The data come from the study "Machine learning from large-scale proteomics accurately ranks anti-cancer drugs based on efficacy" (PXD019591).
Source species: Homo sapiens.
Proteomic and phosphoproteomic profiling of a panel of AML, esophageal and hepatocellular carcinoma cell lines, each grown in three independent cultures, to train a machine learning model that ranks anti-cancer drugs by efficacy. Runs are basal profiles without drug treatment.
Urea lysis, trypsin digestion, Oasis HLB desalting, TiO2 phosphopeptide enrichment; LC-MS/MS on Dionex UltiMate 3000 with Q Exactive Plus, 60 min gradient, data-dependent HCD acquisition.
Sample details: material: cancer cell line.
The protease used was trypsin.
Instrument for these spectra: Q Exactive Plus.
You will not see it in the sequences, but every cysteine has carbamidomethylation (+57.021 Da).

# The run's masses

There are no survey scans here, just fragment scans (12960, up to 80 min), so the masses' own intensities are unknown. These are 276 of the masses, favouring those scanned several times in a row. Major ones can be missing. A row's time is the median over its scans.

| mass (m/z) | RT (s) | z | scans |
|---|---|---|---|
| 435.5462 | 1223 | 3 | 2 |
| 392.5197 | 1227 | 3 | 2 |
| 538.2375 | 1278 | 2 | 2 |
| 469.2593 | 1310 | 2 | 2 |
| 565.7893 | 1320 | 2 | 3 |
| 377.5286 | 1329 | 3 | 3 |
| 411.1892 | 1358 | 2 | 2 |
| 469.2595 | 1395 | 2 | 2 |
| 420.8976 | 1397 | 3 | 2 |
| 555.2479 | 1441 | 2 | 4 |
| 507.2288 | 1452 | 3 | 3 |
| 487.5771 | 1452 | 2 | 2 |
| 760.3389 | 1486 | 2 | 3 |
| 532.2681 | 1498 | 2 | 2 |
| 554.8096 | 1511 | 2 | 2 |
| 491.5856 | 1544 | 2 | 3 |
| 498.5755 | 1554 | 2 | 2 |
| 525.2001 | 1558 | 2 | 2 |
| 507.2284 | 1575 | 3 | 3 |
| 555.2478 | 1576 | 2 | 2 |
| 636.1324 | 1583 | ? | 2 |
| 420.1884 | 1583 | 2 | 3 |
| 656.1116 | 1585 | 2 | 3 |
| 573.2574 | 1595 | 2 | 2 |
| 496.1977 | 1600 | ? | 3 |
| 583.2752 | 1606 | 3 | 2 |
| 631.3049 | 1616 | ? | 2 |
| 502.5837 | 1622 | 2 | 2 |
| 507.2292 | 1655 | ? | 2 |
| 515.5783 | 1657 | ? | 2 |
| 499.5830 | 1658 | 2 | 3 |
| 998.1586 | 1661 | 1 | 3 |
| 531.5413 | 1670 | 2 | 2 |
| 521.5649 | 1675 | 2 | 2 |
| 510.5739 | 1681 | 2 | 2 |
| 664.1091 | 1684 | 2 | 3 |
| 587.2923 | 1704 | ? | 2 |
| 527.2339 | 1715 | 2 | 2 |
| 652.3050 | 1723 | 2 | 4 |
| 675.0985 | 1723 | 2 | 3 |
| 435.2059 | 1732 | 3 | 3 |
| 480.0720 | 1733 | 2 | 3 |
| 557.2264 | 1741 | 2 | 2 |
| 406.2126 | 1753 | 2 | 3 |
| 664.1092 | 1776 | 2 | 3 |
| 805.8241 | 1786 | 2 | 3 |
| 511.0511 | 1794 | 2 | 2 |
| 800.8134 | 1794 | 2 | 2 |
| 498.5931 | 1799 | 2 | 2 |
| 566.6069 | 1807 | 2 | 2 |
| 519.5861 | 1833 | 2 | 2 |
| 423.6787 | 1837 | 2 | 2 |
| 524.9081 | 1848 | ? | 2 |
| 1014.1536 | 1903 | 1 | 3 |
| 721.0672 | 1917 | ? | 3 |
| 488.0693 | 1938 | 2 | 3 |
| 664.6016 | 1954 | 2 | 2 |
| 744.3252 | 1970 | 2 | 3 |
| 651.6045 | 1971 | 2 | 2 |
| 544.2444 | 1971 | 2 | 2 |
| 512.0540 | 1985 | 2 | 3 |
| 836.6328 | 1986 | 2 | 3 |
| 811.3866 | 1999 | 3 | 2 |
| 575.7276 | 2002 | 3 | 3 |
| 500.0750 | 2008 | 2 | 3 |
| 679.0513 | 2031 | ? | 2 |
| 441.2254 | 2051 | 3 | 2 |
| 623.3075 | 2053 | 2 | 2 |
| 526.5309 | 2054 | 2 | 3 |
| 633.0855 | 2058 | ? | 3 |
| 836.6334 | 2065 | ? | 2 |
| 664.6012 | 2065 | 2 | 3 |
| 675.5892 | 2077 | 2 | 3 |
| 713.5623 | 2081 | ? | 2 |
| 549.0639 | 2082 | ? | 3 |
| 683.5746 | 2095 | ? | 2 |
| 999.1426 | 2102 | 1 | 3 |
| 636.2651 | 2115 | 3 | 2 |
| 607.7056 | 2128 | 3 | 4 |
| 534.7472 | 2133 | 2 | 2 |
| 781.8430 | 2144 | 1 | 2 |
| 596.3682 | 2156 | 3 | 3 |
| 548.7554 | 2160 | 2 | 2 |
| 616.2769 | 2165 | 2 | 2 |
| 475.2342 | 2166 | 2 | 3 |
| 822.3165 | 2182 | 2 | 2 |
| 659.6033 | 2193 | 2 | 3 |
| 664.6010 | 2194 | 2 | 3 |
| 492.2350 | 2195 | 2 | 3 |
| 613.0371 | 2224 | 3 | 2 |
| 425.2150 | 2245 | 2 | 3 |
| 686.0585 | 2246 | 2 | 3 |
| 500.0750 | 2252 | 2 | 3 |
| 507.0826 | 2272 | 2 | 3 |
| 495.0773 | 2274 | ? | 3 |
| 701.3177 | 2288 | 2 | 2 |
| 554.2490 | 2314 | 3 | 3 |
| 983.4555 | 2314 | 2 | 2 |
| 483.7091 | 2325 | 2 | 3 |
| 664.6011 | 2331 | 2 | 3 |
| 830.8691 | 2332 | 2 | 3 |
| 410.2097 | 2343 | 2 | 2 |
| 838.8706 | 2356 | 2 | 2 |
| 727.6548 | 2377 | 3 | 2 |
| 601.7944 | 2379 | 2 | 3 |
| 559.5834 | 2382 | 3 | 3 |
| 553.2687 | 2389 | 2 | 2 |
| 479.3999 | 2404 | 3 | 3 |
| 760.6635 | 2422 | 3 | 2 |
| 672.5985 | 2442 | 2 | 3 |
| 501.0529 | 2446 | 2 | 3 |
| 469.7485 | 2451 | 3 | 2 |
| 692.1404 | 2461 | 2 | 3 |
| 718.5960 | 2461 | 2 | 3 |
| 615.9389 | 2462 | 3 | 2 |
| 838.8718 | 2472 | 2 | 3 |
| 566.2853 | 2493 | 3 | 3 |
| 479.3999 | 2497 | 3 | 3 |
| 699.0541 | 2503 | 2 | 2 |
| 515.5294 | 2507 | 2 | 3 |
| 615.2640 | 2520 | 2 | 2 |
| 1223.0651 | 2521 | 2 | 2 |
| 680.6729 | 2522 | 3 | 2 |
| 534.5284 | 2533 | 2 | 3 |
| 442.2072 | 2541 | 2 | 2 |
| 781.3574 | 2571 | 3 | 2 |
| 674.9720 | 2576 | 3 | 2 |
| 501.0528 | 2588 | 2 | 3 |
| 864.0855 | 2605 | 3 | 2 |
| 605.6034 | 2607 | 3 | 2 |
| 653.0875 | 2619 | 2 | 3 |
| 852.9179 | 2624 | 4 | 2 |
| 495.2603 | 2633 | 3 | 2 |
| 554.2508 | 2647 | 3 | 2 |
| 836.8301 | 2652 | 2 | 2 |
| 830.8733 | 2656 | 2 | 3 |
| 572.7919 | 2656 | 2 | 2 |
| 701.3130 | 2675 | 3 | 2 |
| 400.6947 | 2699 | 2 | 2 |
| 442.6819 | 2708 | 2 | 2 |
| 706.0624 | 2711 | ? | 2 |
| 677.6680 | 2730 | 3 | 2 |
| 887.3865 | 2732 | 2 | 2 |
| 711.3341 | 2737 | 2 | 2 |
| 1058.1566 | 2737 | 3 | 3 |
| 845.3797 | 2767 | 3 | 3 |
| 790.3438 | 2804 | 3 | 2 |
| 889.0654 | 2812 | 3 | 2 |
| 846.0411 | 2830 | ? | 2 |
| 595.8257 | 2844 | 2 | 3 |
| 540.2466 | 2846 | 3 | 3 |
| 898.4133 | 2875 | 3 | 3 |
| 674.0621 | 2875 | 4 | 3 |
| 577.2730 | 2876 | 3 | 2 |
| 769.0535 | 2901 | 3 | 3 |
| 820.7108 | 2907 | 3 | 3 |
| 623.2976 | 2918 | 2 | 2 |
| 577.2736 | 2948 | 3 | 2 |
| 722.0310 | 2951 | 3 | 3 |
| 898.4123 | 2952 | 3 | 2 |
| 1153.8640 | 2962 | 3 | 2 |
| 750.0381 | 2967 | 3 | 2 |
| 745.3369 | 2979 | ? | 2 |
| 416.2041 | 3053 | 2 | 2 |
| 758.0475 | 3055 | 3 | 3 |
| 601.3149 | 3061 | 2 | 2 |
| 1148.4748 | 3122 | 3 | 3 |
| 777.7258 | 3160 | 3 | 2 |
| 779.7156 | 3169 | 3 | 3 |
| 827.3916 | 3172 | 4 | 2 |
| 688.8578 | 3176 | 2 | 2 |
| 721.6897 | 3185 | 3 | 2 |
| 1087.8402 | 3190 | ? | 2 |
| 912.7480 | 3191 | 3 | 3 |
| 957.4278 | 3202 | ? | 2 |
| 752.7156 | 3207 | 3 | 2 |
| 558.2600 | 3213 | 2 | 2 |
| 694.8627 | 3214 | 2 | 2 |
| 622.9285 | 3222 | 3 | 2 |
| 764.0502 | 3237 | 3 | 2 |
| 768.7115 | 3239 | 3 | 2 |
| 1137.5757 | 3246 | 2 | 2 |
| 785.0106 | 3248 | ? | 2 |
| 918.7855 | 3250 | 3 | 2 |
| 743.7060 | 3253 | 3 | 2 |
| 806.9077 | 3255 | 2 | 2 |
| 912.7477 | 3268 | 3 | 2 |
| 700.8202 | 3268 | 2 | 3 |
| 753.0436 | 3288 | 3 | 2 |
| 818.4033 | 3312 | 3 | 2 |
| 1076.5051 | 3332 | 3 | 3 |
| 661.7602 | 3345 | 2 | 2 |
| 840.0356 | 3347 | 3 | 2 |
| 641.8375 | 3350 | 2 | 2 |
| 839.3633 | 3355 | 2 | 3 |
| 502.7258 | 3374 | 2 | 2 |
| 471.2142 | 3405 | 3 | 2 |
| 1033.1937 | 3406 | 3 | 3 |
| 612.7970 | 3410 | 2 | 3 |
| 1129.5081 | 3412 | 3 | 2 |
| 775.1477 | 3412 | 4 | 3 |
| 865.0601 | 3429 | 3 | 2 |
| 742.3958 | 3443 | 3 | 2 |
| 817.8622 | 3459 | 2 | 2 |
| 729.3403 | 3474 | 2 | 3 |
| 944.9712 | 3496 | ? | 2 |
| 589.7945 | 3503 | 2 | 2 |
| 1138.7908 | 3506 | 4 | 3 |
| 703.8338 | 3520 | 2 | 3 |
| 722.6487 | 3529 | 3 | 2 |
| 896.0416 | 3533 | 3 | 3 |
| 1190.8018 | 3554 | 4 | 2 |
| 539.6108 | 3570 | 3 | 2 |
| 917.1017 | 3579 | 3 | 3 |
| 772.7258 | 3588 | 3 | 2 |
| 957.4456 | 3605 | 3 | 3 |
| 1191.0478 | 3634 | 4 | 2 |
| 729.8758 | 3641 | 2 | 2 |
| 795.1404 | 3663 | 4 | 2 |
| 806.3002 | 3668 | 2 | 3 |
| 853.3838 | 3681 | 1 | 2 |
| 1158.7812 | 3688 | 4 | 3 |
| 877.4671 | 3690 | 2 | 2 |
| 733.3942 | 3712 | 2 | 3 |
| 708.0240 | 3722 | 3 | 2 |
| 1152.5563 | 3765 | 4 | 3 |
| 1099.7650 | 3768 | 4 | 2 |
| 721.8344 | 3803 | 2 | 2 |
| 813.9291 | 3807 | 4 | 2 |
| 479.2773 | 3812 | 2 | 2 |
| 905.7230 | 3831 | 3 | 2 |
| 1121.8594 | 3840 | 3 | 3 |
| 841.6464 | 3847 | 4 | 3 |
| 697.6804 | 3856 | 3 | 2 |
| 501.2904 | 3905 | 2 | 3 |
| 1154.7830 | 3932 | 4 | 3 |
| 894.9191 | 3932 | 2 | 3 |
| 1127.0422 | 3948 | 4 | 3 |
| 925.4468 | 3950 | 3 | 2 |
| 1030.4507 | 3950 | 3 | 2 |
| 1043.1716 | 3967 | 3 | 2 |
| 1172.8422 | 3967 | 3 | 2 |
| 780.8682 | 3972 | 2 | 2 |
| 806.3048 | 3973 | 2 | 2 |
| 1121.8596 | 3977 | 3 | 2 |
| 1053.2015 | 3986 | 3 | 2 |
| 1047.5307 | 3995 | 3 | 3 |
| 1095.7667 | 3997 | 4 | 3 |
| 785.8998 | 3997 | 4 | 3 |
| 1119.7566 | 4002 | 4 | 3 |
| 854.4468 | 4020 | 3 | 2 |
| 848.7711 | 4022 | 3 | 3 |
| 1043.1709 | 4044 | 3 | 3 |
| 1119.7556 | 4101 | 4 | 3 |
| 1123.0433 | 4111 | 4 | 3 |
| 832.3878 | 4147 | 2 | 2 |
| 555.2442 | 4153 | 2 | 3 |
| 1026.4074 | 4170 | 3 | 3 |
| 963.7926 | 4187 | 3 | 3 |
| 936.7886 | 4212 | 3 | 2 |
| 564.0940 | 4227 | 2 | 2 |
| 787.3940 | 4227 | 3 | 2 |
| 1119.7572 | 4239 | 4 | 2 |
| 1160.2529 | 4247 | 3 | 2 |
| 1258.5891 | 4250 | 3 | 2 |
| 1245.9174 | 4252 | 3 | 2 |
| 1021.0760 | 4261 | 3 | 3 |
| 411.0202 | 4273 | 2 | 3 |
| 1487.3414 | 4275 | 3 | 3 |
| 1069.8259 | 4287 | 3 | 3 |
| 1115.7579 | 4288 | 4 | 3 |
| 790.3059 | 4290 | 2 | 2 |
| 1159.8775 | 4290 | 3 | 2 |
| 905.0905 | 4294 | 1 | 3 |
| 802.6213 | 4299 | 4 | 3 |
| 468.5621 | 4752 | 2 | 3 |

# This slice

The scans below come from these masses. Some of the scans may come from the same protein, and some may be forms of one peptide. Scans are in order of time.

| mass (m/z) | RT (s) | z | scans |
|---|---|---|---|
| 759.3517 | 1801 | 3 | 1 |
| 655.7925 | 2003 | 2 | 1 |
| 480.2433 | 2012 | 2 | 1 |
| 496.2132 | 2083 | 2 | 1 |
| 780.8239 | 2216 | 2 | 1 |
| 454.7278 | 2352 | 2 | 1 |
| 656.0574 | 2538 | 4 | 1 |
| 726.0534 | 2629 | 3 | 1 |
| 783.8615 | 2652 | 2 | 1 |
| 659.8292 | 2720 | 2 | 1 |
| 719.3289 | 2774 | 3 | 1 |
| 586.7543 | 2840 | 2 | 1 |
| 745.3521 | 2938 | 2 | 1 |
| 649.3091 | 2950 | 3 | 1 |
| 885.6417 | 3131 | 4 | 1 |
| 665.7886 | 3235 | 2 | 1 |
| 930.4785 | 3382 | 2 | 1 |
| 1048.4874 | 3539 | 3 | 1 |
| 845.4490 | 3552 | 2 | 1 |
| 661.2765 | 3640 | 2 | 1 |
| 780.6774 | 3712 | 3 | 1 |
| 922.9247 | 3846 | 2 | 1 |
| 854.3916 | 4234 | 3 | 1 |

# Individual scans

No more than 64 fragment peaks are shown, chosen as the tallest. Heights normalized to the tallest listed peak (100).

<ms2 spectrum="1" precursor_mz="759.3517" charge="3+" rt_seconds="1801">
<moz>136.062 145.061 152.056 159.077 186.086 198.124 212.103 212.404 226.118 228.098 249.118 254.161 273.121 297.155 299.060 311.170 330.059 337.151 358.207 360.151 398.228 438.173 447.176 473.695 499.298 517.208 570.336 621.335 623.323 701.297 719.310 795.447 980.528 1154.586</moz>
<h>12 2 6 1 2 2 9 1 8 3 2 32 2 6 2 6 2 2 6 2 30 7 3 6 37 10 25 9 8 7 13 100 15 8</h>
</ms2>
Explained peaks: y_4 = 499.298; y_5 +A = 570.336; y_7 +PQ = 795.447; y_7^2+ = 398.228; y_9 +GQ = 980.528; y_11 +SS = 1154.586; b_2 +RP = 254.161; b_7^2+ = 447.176; b_7-H2O^2+ = 438.173; b_8-H2O^2+ = 473.695; b_9-H2O^2+ = 517.208; int(SG) = 145.061; int(AS) = 159.077; int(GQ) = 186.086; int(QP-CO) = 198.124; int(QP) = 226.118; int(SGQ) = 273.121; int(PQA) = 297.155; int(SSGQ) = 360.151; int(PQAPLN) = 621.335
Sequences that fit:
- RPSQEQS(ph)ASASSGQPQAPLNR (possible)
- RPS(ph)QEQSASASSGQPQAPLNR (unlikely)
- RPSQEQSAS(ph)ASSGQPQAPLNR (unlikely)
Localization is not certain.
Protein: FK506-binding protein 15 (FKBP15, Q5T1M5)

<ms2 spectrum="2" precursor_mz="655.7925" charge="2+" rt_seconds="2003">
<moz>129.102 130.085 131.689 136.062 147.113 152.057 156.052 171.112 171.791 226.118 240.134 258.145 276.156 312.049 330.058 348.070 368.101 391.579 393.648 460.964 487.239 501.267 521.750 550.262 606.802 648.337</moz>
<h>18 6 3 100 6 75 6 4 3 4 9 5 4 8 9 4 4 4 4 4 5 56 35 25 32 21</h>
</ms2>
Explained peaks: y_1 +K = 147.113; y_2 +E = 276.156; y_4 +PQ = 501.267; y_5 +F = 648.337; y_8^2+ +TSH = 487.239; b_2 +LG = 171.112; y_1-H2O = 129.102; y_1-NH3 = 130.085; y_2-H2O = 258.145; y_9-H3PO4^2+ = 521.750; y_10-H3PO4^2+ = 550.262; b_3-H3PO4 = 240.134; p-H3PO4^2+ = 606.802; int(PQ) = 226.118
Sequences that fit:
- LGS(ph)TSHFPQEK (probable)
Protein: Epidermal growth factor receptor kinase substrate 8-like protein 3 (EPS8L3, Q8TE67)

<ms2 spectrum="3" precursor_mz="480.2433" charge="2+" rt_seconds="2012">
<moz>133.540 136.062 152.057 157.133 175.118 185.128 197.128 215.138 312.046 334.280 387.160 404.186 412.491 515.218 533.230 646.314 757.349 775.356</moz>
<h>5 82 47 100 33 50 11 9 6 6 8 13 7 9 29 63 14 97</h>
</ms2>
Explained peaks: y_1 +R = 175.118; y_3 +ND = 404.186; y_4 +E = 533.230; y_5 +L = 646.314; y_6 +E = 775.356; b_2 +AL = 185.128; y_3-NH3 = 387.160; y_4-H2O = 515.218; y_6-H2O = 757.349; a_2 = 157.133
Sequences that fit:
- ALELENDR (confident)
Protein: Lamin-B2 (LMNB2, Q03252)

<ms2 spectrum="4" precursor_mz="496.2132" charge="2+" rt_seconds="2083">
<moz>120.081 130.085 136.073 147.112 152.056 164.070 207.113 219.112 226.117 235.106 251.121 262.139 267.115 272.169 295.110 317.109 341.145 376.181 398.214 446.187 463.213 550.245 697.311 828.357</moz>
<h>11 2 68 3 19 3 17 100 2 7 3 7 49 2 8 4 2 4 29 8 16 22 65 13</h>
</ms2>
Explained peaks: y_1 +K = 147.112; y_2 +D = 262.139; y_3 +N = 376.181; y_4 +S = 463.213; y_5 +S = 550.245; y_6 +F = 697.311; y_7 +M = 828.357; b_2 +YM = 295.110; y_1-NH3 = 130.085; y_4-NH3 = 446.187; a_2 = 267.115; int(FS-CO) = 207.113; int(FS) = 235.106; int(SND) = 317.109; immonium F = 120.081; immonium Y = 136.073
Sequences that fit:
- YMFSSNDK (confident)
Protein: Aldehyde dehydrogenase, dimeric NADP-preferring (ALDH3A1, P30838)

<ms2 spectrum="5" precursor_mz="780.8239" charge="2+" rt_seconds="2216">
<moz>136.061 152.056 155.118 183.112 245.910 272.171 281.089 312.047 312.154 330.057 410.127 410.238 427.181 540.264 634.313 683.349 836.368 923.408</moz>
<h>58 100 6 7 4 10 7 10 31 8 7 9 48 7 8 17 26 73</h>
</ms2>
Explained peaks: y_6 = 634.313; y_8 +SD = 836.368; y_9 +S = 923.408; b_2 +S(ph)L = 281.089; b_3 +E = 410.127; b_2-H3PO4 = 183.112; b_3-H3PO4 = 312.154; b_4-H3PO4 = 427.181; b_5-H3PO4 = 540.264
Sequences that fit:
- S(ph)LEDISSDSSNQAK (probable)
Protein: Synaptotagmin-like protein 2 (SYTL2, Q9HCH5)

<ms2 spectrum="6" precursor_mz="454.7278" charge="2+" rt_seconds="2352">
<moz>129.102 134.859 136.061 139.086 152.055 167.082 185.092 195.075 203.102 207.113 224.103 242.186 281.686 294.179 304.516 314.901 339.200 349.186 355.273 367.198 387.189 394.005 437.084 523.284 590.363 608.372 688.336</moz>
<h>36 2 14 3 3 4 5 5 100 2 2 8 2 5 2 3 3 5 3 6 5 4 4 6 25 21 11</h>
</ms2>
Explained peaks: y_2 +PS = 203.102; y_4 +PS = 387.189; b_2 +LK = 242.186; b_3 +L = 355.273; y_2-H2O = 185.092; b_6-H3PO4 = 608.372; b_6-H2O = 688.336
Sequences that fit:
- LKLS(ph)PSPS (confident)
Protein: Lamin-B2 (LMNB2, Q03252) (or a close relative)

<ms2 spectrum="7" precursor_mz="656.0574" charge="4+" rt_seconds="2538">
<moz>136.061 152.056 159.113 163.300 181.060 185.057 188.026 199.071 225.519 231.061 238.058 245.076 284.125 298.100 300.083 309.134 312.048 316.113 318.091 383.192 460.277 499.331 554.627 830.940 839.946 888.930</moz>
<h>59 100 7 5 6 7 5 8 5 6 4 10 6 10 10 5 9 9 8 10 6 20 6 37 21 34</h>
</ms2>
Explained peaks: y_4 = 499.331; y_17^2+ = 888.930; b_2 +ED = 245.076; b_3 +A = 316.113; y_17-H3PO4^2+ = 839.946; b_3-H2O = 298.100; int(DDS-H2O) = 300.083; int(DDS) = 318.091
Sequences that fit:
- EDALDDSVSSSSVHASPLASS(ph)PVRK (unlikely)
- EDALDDSVSSSSVHAS(ph)PLASSPVRK (unlikely)
- EDALDDSVSSSSVHASPLAS(ph)SPVRK (unlikely)
Localization is not certain.
Protein: E3 SUMO-protein ligase RanBP2 (RANBP2, P49792) (or a close relative), if the peptide is right

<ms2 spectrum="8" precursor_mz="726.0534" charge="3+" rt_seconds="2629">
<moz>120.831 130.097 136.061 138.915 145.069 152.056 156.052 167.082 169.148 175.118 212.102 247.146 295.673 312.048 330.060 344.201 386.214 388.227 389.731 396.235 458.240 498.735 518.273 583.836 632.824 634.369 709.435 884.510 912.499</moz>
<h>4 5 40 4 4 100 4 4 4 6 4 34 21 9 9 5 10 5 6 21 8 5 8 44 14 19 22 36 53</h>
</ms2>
Explained peaks: y_1 +R = 175.118; y_3 +PN = 386.214; y_6 +PLI = 709.435; y_11^2+ = 632.824; b_4 = 396.235; b_5^2+ +P = 247.146; b_6^2+ +P = 295.673; b_7^2+ +P = 344.201; b_9 +PQ = 912.499; y_7-H3PO4^2+ = 389.731; y_11-H3PO4^2+ = 583.836; a_9 = 884.510; int(PN) = 212.102
Sequences that fit:
- RAPAPPPPQPPPPS(ph)PLIPNR (probable)
Protein: Protein cordon-bleu (COBL, O75128)

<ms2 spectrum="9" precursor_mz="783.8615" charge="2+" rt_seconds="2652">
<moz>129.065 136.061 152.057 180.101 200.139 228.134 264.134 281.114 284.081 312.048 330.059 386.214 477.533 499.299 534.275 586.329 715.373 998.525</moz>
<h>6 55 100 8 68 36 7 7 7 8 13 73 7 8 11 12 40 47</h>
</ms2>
Explained peaks: y_4 = 386.214; y_5 +L = 499.299; y_6 +S = 586.329; y_7 +E = 715.373; y_10 +PSV = 998.525; b_2 +NI = 228.134; y_11-H3PO4^2+ = 534.275; a_2 = 200.139
Sequences that fit:
- NISSS(ph)PSVESLPGGR (likely)
- NISS(ph)SPSVESLPGGR (unlikely)
- NIS(ph)SSPSVESLPGGR (unlikely)
Localization is not certain.
Protein: TBC1 domain family member 5 (TBC1D5, Q92609)

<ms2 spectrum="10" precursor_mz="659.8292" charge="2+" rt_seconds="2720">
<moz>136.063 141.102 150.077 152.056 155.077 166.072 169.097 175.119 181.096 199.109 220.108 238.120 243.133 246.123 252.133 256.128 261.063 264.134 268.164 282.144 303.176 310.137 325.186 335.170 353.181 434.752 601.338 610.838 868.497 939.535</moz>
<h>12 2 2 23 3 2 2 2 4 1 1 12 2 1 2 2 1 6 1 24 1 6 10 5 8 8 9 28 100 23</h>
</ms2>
Explained peaks: y_1 +R = 175.119; y_3 +GA = 303.176; y_6 +NLA = 601.338; y_9 +PAV = 868.497; y_9^2+ = 434.752; y_10 +A = 939.535; b_2-H3PO4 = 181.096; b_2-H2O = 261.063; b_3-H3PO4 = 282.144; b_4-H3PO4 = 353.181; p-H3PO4^2+ = 610.838; int(AP-CO) = 141.102; int(AP) = 169.097; int(PT) = 199.109; int(PAV) = 268.164
Sequences that fit:
- T(ph)PTAPAVNLAGAR (probable)
- TPT(ph)APAVNLAGAR (unlikely)
Localization is not certain.
Protein: Serine/arginine repetitive matrix protein 2 (SRRM2, Q9UQ35)

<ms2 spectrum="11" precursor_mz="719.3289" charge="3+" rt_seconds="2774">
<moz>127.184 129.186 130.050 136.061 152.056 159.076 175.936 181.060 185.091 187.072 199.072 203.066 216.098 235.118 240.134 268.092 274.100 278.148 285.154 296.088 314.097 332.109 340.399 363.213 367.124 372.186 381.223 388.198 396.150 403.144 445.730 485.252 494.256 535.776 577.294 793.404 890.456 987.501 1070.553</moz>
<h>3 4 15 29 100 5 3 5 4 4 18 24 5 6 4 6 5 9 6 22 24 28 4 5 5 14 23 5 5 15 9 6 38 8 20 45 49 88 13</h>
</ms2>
Explained peaks: y_3 +PHK = 381.223; y_7 = 793.404; y_8 +P = 890.456; y_8^2+ = 445.730; y_9 +P = 987.501; y_9^2+ = 494.256; b_1 +(ac)-S = 130.050; b_3 +SD = 332.109; b_4 +A = 403.144; y_3-H2O = 363.213; y_7-H2O^2+ = 388.198; y_9-H2O^2+ = 485.252; y_10-H3PO4 = 1070.553; y_10-H3PO4^2+ = 535.776; b_2-H2O = 199.072; b_3-H2O = 314.097; int(AS) = 159.076; int(PS) = 185.091; int(DA) = 187.072; int(SD) = 203.066; int(SQ) = 216.098; int(PH) = 235.118; int(QGV) = 285.154; int(SQGV) = 372.186; int(ITT(ph)) = 396.150
Sequences that fit:
- (ac)-SSDASQGVITT(ph)PPPPSMPHK (probable)
Protein: Gamma-adducin (ADD3, Q9UEY8)

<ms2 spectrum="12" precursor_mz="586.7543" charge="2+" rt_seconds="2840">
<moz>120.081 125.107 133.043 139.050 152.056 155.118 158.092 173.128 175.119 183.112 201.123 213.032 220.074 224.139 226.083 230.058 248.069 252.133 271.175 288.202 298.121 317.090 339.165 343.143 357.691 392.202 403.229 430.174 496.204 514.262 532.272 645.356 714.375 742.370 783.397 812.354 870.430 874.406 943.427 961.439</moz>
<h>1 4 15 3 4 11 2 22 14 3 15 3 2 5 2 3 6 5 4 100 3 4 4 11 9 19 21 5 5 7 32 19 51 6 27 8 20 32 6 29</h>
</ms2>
Explained peaks: y_1 +R = 175.119; y_2 +L = 288.202; y_3 +D = 403.229; y_4 +E = 532.272; y_5 +L = 645.356; y_6 +S(ph) = 812.354; b_2 +LS = 201.123; y_1-NH3 = 158.092; y_2-NH3 = 271.175; y_4-H2O = 514.262; y_6-H3PO4 = 714.375; y_6-H3PO4^2+ = 357.691; y_7-H3PO4 = 874.406; y_8-H3PO4 = 961.439; b_2-H2O = 183.112; b_3-H2O = 343.143; b_4-H3PO4 = 430.174; a_2 = 173.128; int(SC-CO) = 220.074; int(SC-H2O) = 230.058; int(SC) = 248.069; immonium C(cam) = 133.043
Sequences that fit:
- LSCS(ph)LEDLR (confident)
Protein: Liprin-beta-2 (PPFIBP2, Q8ND30)

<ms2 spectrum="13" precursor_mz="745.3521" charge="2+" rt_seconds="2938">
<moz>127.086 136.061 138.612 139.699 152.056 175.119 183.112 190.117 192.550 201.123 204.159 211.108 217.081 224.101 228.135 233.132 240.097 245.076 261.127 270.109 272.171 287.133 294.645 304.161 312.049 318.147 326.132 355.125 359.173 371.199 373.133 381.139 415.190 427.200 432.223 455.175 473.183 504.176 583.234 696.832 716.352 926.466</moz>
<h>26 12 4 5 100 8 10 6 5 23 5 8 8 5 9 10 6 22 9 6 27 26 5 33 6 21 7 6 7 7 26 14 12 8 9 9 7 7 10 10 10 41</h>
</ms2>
Explained peaks: nothing assigned
Sequences that fit: not identified

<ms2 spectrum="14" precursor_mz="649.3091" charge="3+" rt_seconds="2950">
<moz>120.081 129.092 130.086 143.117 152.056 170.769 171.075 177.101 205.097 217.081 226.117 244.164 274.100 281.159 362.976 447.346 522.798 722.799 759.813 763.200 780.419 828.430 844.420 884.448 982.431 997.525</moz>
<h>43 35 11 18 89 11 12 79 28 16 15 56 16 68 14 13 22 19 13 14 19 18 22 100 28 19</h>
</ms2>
Explained peaks: nothing assigned
Sequences that fit: no confident match

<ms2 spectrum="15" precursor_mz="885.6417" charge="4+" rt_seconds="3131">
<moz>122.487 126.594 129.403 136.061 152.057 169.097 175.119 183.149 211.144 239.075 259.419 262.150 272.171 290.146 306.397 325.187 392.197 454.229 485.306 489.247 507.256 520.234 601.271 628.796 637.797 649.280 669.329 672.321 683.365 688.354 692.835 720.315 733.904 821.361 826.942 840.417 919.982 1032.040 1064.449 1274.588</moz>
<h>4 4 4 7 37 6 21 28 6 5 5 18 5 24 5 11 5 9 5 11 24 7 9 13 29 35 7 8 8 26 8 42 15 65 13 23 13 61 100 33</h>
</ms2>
Explained peaks: y_1 +R = 175.119; y_2 +S = 262.150; y_4 +EE = 520.234; y_5 +E = 649.280; y_6 +A = 720.315; y_7 +T = 821.361; y_9 +NE = 1064.449; y_11 +PL = 1274.588; y_11^2+ = 637.797; b_2 +AP = 169.097; b_7 = 672.321; y_11-H2O^2+ = 628.796; b_9-H2O = 840.417; int(PL-CO) = 183.149; int(PL) = 211.144; int(PLN) = 325.187; int(PLNE) = 454.229; int(PPPSQ) = 507.256
Sequences that fit:
- APVSSTESVIQSNT(ph)PT(ph)PPPSQPLNETAEEESR (unlikely)
- APVSSTES(ph)VIQSNTPT(ph)PPPSQPLNETAEEESR (unlikely)
- APVSSTES(ph)VIQSNT(ph)PTPPPSQPLNETAEEESR (unlikely)
- APVSSTESVIQS(ph)NTPT(ph)PPPSQPLNETAEEESR (unlikely)
Localization is not certain.
Protein: Echinoderm microtubule-associated protein-like 4 (EML4, Q9HC35), if the peptide is right

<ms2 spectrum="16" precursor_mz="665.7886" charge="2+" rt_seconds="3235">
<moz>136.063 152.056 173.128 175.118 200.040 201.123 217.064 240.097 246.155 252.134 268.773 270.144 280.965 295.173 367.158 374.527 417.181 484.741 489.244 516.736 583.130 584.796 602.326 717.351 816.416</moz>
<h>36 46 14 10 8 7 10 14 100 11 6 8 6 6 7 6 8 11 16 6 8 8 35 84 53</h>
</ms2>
Explained peaks: y_1 +R = 175.118; y_2 +A = 246.155; y_4 +QD = 489.244; y_5 +L = 602.326; y_6 +D = 717.351; y_7 +V = 816.416; b_2 +SL = 201.123; y_9-H3PO4^2+ = 516.736; b_3-H3PO4 = 270.144; b_4-H3PO4 = 417.181; a_2 = 173.128
Sequences that fit:
- SLS(ph)M(ox)VDLQDAR (probable)
Protein: Disabled homolog 2-interacting protein (DAB2IP, Q5VWQ8)

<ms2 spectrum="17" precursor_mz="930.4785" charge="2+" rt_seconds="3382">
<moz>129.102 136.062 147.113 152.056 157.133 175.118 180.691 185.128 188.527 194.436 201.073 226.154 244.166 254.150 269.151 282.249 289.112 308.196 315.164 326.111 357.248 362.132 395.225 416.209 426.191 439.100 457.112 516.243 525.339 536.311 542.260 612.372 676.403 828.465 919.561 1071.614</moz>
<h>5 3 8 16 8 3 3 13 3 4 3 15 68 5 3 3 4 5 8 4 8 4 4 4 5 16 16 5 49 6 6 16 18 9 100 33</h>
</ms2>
Explained peaks: y_1 +K = 147.113; y_2 +P = 244.166; y_3 +L = 357.248; y_5 +PA = 525.339; y_6 +S = 612.372; y_9 +PPL = 919.561; b_2 +AL = 185.128; b_5 +SSG = 416.209; y_1-H2O = 129.102; y_2-H2O = 226.154; b_3-H2O = 254.150; b_7-H2O = 542.260; a_2 = 157.133; int(SSGG) = 289.112; int(PPL) = 308.196; int(GGSI) = 315.164
Sequences that fit:
- ALSSGGSITS(ph)PPLSPALPK (possible)
- ALSSGGS(ph)ITSPPLSPALPK (unlikely)
- ALSSGGSIT(ph)SPPLSPALPK (unlikely)
Localization is not certain.
Protein: GRB10-interacting GYF protein 2 (GIGYF2, Q6Y7W6)

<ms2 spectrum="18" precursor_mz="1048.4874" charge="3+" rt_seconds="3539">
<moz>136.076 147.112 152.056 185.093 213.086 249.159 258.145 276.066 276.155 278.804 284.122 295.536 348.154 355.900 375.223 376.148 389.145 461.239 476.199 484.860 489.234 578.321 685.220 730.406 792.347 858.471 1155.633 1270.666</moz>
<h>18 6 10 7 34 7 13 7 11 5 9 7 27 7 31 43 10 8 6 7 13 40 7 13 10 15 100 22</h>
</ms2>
Explained peaks: y_1 +K = 147.112; y_2 +E = 276.155; y_3 +V = 375.223; y_6 +NQI = 730.406; y_7 +Q = 858.471; y_10 +PSI = 1155.633; y_10^2+ = 578.321; y_11 +D = 1270.666; y_2-H2O = 258.145; int(PS) = 185.093; int(PD) = 213.086; int(CD) = 276.066; int(APD) = 284.122; int(PDY) = 376.148; int(LCD) = 389.145; int(PDYI) = 489.234; immonium Y = 136.076
Sequences that fit:
- FM(ox)NSGQTCVAPDYILCDPSIQNQIVEK (probable)
Protein: Aldehyde dehydrogenase, dimeric NADP-preferring (ALDH3A1, P30838)

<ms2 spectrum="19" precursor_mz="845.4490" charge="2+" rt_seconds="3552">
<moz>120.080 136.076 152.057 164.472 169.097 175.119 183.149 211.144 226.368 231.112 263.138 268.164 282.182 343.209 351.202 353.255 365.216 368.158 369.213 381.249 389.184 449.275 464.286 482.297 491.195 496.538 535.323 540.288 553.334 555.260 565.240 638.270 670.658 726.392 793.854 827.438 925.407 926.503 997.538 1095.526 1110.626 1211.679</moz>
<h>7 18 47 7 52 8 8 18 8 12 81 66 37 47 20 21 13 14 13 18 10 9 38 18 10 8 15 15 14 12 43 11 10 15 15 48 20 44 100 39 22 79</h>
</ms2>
Explained peaks: y_1 +R = 175.119; y_3 +PA = 343.209; y_6 +AGS(ph) = 638.270; y_9 +TSV = 925.407; y_11 +AV = 1095.526; b_2 +IP = 211.144; b_3 +A = 282.182; b_4 +V = 381.249; b_5 +T = 482.297; y_6-H3PO4 = 540.288; y_8-H3PO4 = 726.392; y_9-H3PO4 = 827.438; y_10-H3PO4 = 926.503; y_11-H3PO4 = 997.538; y_12-H3PO4 = 1110.626; y_13-H3PO4 = 1211.679; b_5-H2O = 464.286; a_2 = 183.149; a_4 = 353.255; int(PA) = 169.097; int(PAV) = 268.164; int(PAVT) = 369.213; int(PAVTLA) = 553.334
Sequences that fit:
- IPAVTLAVTSVAGS(ph)PAR (confident)
Protein: Microtubule cross-linking factor 1 (MTCL1, Q9Y4B5)

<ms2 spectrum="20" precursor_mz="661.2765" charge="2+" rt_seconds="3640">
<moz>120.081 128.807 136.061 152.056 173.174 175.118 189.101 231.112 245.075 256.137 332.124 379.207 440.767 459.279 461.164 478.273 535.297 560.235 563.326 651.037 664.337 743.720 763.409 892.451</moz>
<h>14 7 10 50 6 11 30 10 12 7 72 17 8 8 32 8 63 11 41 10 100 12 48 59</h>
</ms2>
Explained peaks: y_1 +R = 175.118; y_3 +FG = 379.207; y_4 +V = 478.273; y_5 +G = 535.297; y_6 +E = 664.337; y_7 +V = 763.409; y_8 +E = 892.451; b_3-H3PO4 = 332.124; b_4-H3PO4 = 461.164; b_5-H3PO4 = 560.235; int(DE) = 245.075; immonium F = 120.081
Sequences that fit:
- S(ph)FDEVEGVFGR (confident)
Protein: GRB10-interacting GYF protein 2 (GIGYF2, Q6Y7W6)

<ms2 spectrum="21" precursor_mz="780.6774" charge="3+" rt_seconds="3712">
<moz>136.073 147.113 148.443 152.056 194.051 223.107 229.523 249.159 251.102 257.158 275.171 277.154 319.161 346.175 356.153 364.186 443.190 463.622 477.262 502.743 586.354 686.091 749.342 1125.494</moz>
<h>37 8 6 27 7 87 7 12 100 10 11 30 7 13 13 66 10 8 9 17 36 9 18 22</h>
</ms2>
Explained peaks: y_1 +K = 147.113; y_2 +Q = 275.171; y_5 +PTL = 586.354; y_9^2+ = 502.743; b_2 +SY = 251.102; b_3 +L = 364.186; y_2-H2O = 257.158; b_3-H2O = 346.175; a_2 = 223.107; int(YL-CO) = 249.159; int(YL) = 277.154; int(PSGN) = 356.153; int(PSGNS) = 443.190
Sequences that fit:
- SYLYLS(ph)PSGNSSPPGS(ph)PTLQK (unlikely)
- SYLYLSPSGNSS(ph)PPGS(ph)PTLQK (unlikely)
- SYLYLSPSGNS(ph)SPPGS(ph)PTLQK (unlikely)
- SYLYLSPS(ph)GNSSPPGS(ph)PTLQK (unlikely)
Localization is not certain.
Protein: Tumor protein D52 (TPD52, P55327)

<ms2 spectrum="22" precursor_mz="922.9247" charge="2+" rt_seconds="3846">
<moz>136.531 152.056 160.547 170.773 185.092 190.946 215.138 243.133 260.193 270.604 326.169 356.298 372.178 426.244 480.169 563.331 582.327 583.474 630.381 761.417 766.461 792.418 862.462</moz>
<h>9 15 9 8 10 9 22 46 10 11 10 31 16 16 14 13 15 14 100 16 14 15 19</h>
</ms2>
Explained peaks: y_2 +LK = 260.193; y_6 = 630.381; y_7 +M = 761.417; y_8 +T = 862.462; b_2 +LE = 243.133; b_3 +E = 372.178; a_2 = 215.138; int(PS) = 185.092
Sequences that fit:
- LEEAMS(ph)ELTMPSSVLK (probable)
Protein: Tetratricopeptide repeat protein 7A (TTC7A, Q9ULT0)

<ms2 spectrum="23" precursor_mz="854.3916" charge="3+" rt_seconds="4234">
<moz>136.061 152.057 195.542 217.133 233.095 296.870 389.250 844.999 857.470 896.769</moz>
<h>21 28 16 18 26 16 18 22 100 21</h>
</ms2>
Explained peaks: y_3 +LTR = 389.250; y_7 = 857.470; b_2 +TM = 233.095
Sequences that fit:
- TMLAGYT(ph)PFANGPSDTPEEILTR (unlikely)
- TMLAGYTPFANGPSDT(ph)PEEILTR (unlikely)
- TMLAGYTPFANGPS(ph)DTPEEILTR (unlikely)
- TMLAGY(ph)TPFANGPSDTPEEILTR (unlikely)
Localization is not certain.
Protein: Ribosomal protein S6 kinase alpha-1 (RPS6KA1, Q15418), if the peptide is right

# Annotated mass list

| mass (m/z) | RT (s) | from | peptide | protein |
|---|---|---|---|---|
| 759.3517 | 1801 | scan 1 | RPSQEQS(ph)ASASSGQPQAPLNR (site uncertain) | FKBP15 |
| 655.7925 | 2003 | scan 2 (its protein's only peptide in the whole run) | LGS(ph)TSHFPQEK | EPS8L3 (rests on one peptide) |
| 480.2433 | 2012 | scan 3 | ALELENDR | LMNB2 |
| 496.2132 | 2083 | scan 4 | YMFSSNDK | ALDH3A1 |
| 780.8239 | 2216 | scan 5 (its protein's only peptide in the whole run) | S(ph)LEDISSDSSNQAK | SYTL2 (rests on one peptide) |
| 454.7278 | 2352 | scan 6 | LKLS(ph)PSPS | LMNB2 (or a close relative) |
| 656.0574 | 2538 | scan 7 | EDALDDSVSSSSVHASPLASS(ph)PVRK (only a guess) | RANBP2 (or a close relative), if the peptide is right |
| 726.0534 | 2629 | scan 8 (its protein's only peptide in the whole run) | RAPAPPPPQPPPPS(ph)PLIPNR | COBL (rests on one peptide) |
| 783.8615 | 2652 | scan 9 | NISSS(ph)PSVESLPGGR (site uncertain) | TBC1D5 |
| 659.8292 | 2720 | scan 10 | T(ph)PTAPAVNLAGAR (site uncertain) | SRRM2 |
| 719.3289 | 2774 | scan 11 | (ac)-SSDASQGVITT(ph)PPPPSMPHK | ADD3 |
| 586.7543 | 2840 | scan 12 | LSCS(ph)LEDLR | PPFIBP2 |
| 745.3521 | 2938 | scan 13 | unknown | - |
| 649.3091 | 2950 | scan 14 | unknown | - |
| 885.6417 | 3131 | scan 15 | APVSSTESVIQSNT(ph)PT(ph)PPPSQPLNETAEEESR (only a guess) | EML4, if the peptide is right |
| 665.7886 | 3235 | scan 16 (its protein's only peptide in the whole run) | SLS(ph)M(ox)VDLQDAR | DAB2IP (rests on one peptide) |
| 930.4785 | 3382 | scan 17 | ALSSGGSITS(ph)PPLSPALPK (site uncertain) | GIGYF2 |
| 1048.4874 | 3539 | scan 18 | FM(ox)NSGQTCVAPDYILCDPSIQNQIVEK | ALDH3A1 |
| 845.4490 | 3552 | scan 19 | IPAVTLAVTSVAGS(ph)PAR | MTCL1 |
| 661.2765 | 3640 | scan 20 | S(ph)FDEVEGVFGR | GIGYF2 |
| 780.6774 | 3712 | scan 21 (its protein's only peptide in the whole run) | SYLYLS(ph)PSGNSSPPGS(ph)PTLQK (site uncertain) | TPD52 (rests on one peptide) |
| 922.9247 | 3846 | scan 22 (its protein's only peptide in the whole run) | LEEAMS(ph)ELTMPSSVLK | TTC7A (rests on one peptide) |
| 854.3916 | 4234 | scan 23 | TMLAGYT(ph)PFANGPSDTPEEILTR (only a guess) | RPS6KA1, if the peptide is right |

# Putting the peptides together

- Scans 3 and 6: 2 peptides of Lamin-B2 (LMNB2, Q03252). These scans cover residues 66-73 and 402-409 of its 620 residues. 1 of the peptides could also come from a close relative.
- Scans 4 and 18: 2 peptides of Aldehyde dehydrogenase, dimeric NADP-preferring (ALDH3A1, P30838). These scans cover residues 237-263 and 365-372 of its 453 residues.
- Scans 17 and 20: 2 peptides of GRB10-interacting GYF protein 2 (GIGYF2, Q6Y7W6). These scans cover residues 17-35 and 139-149 of its 1299 residues.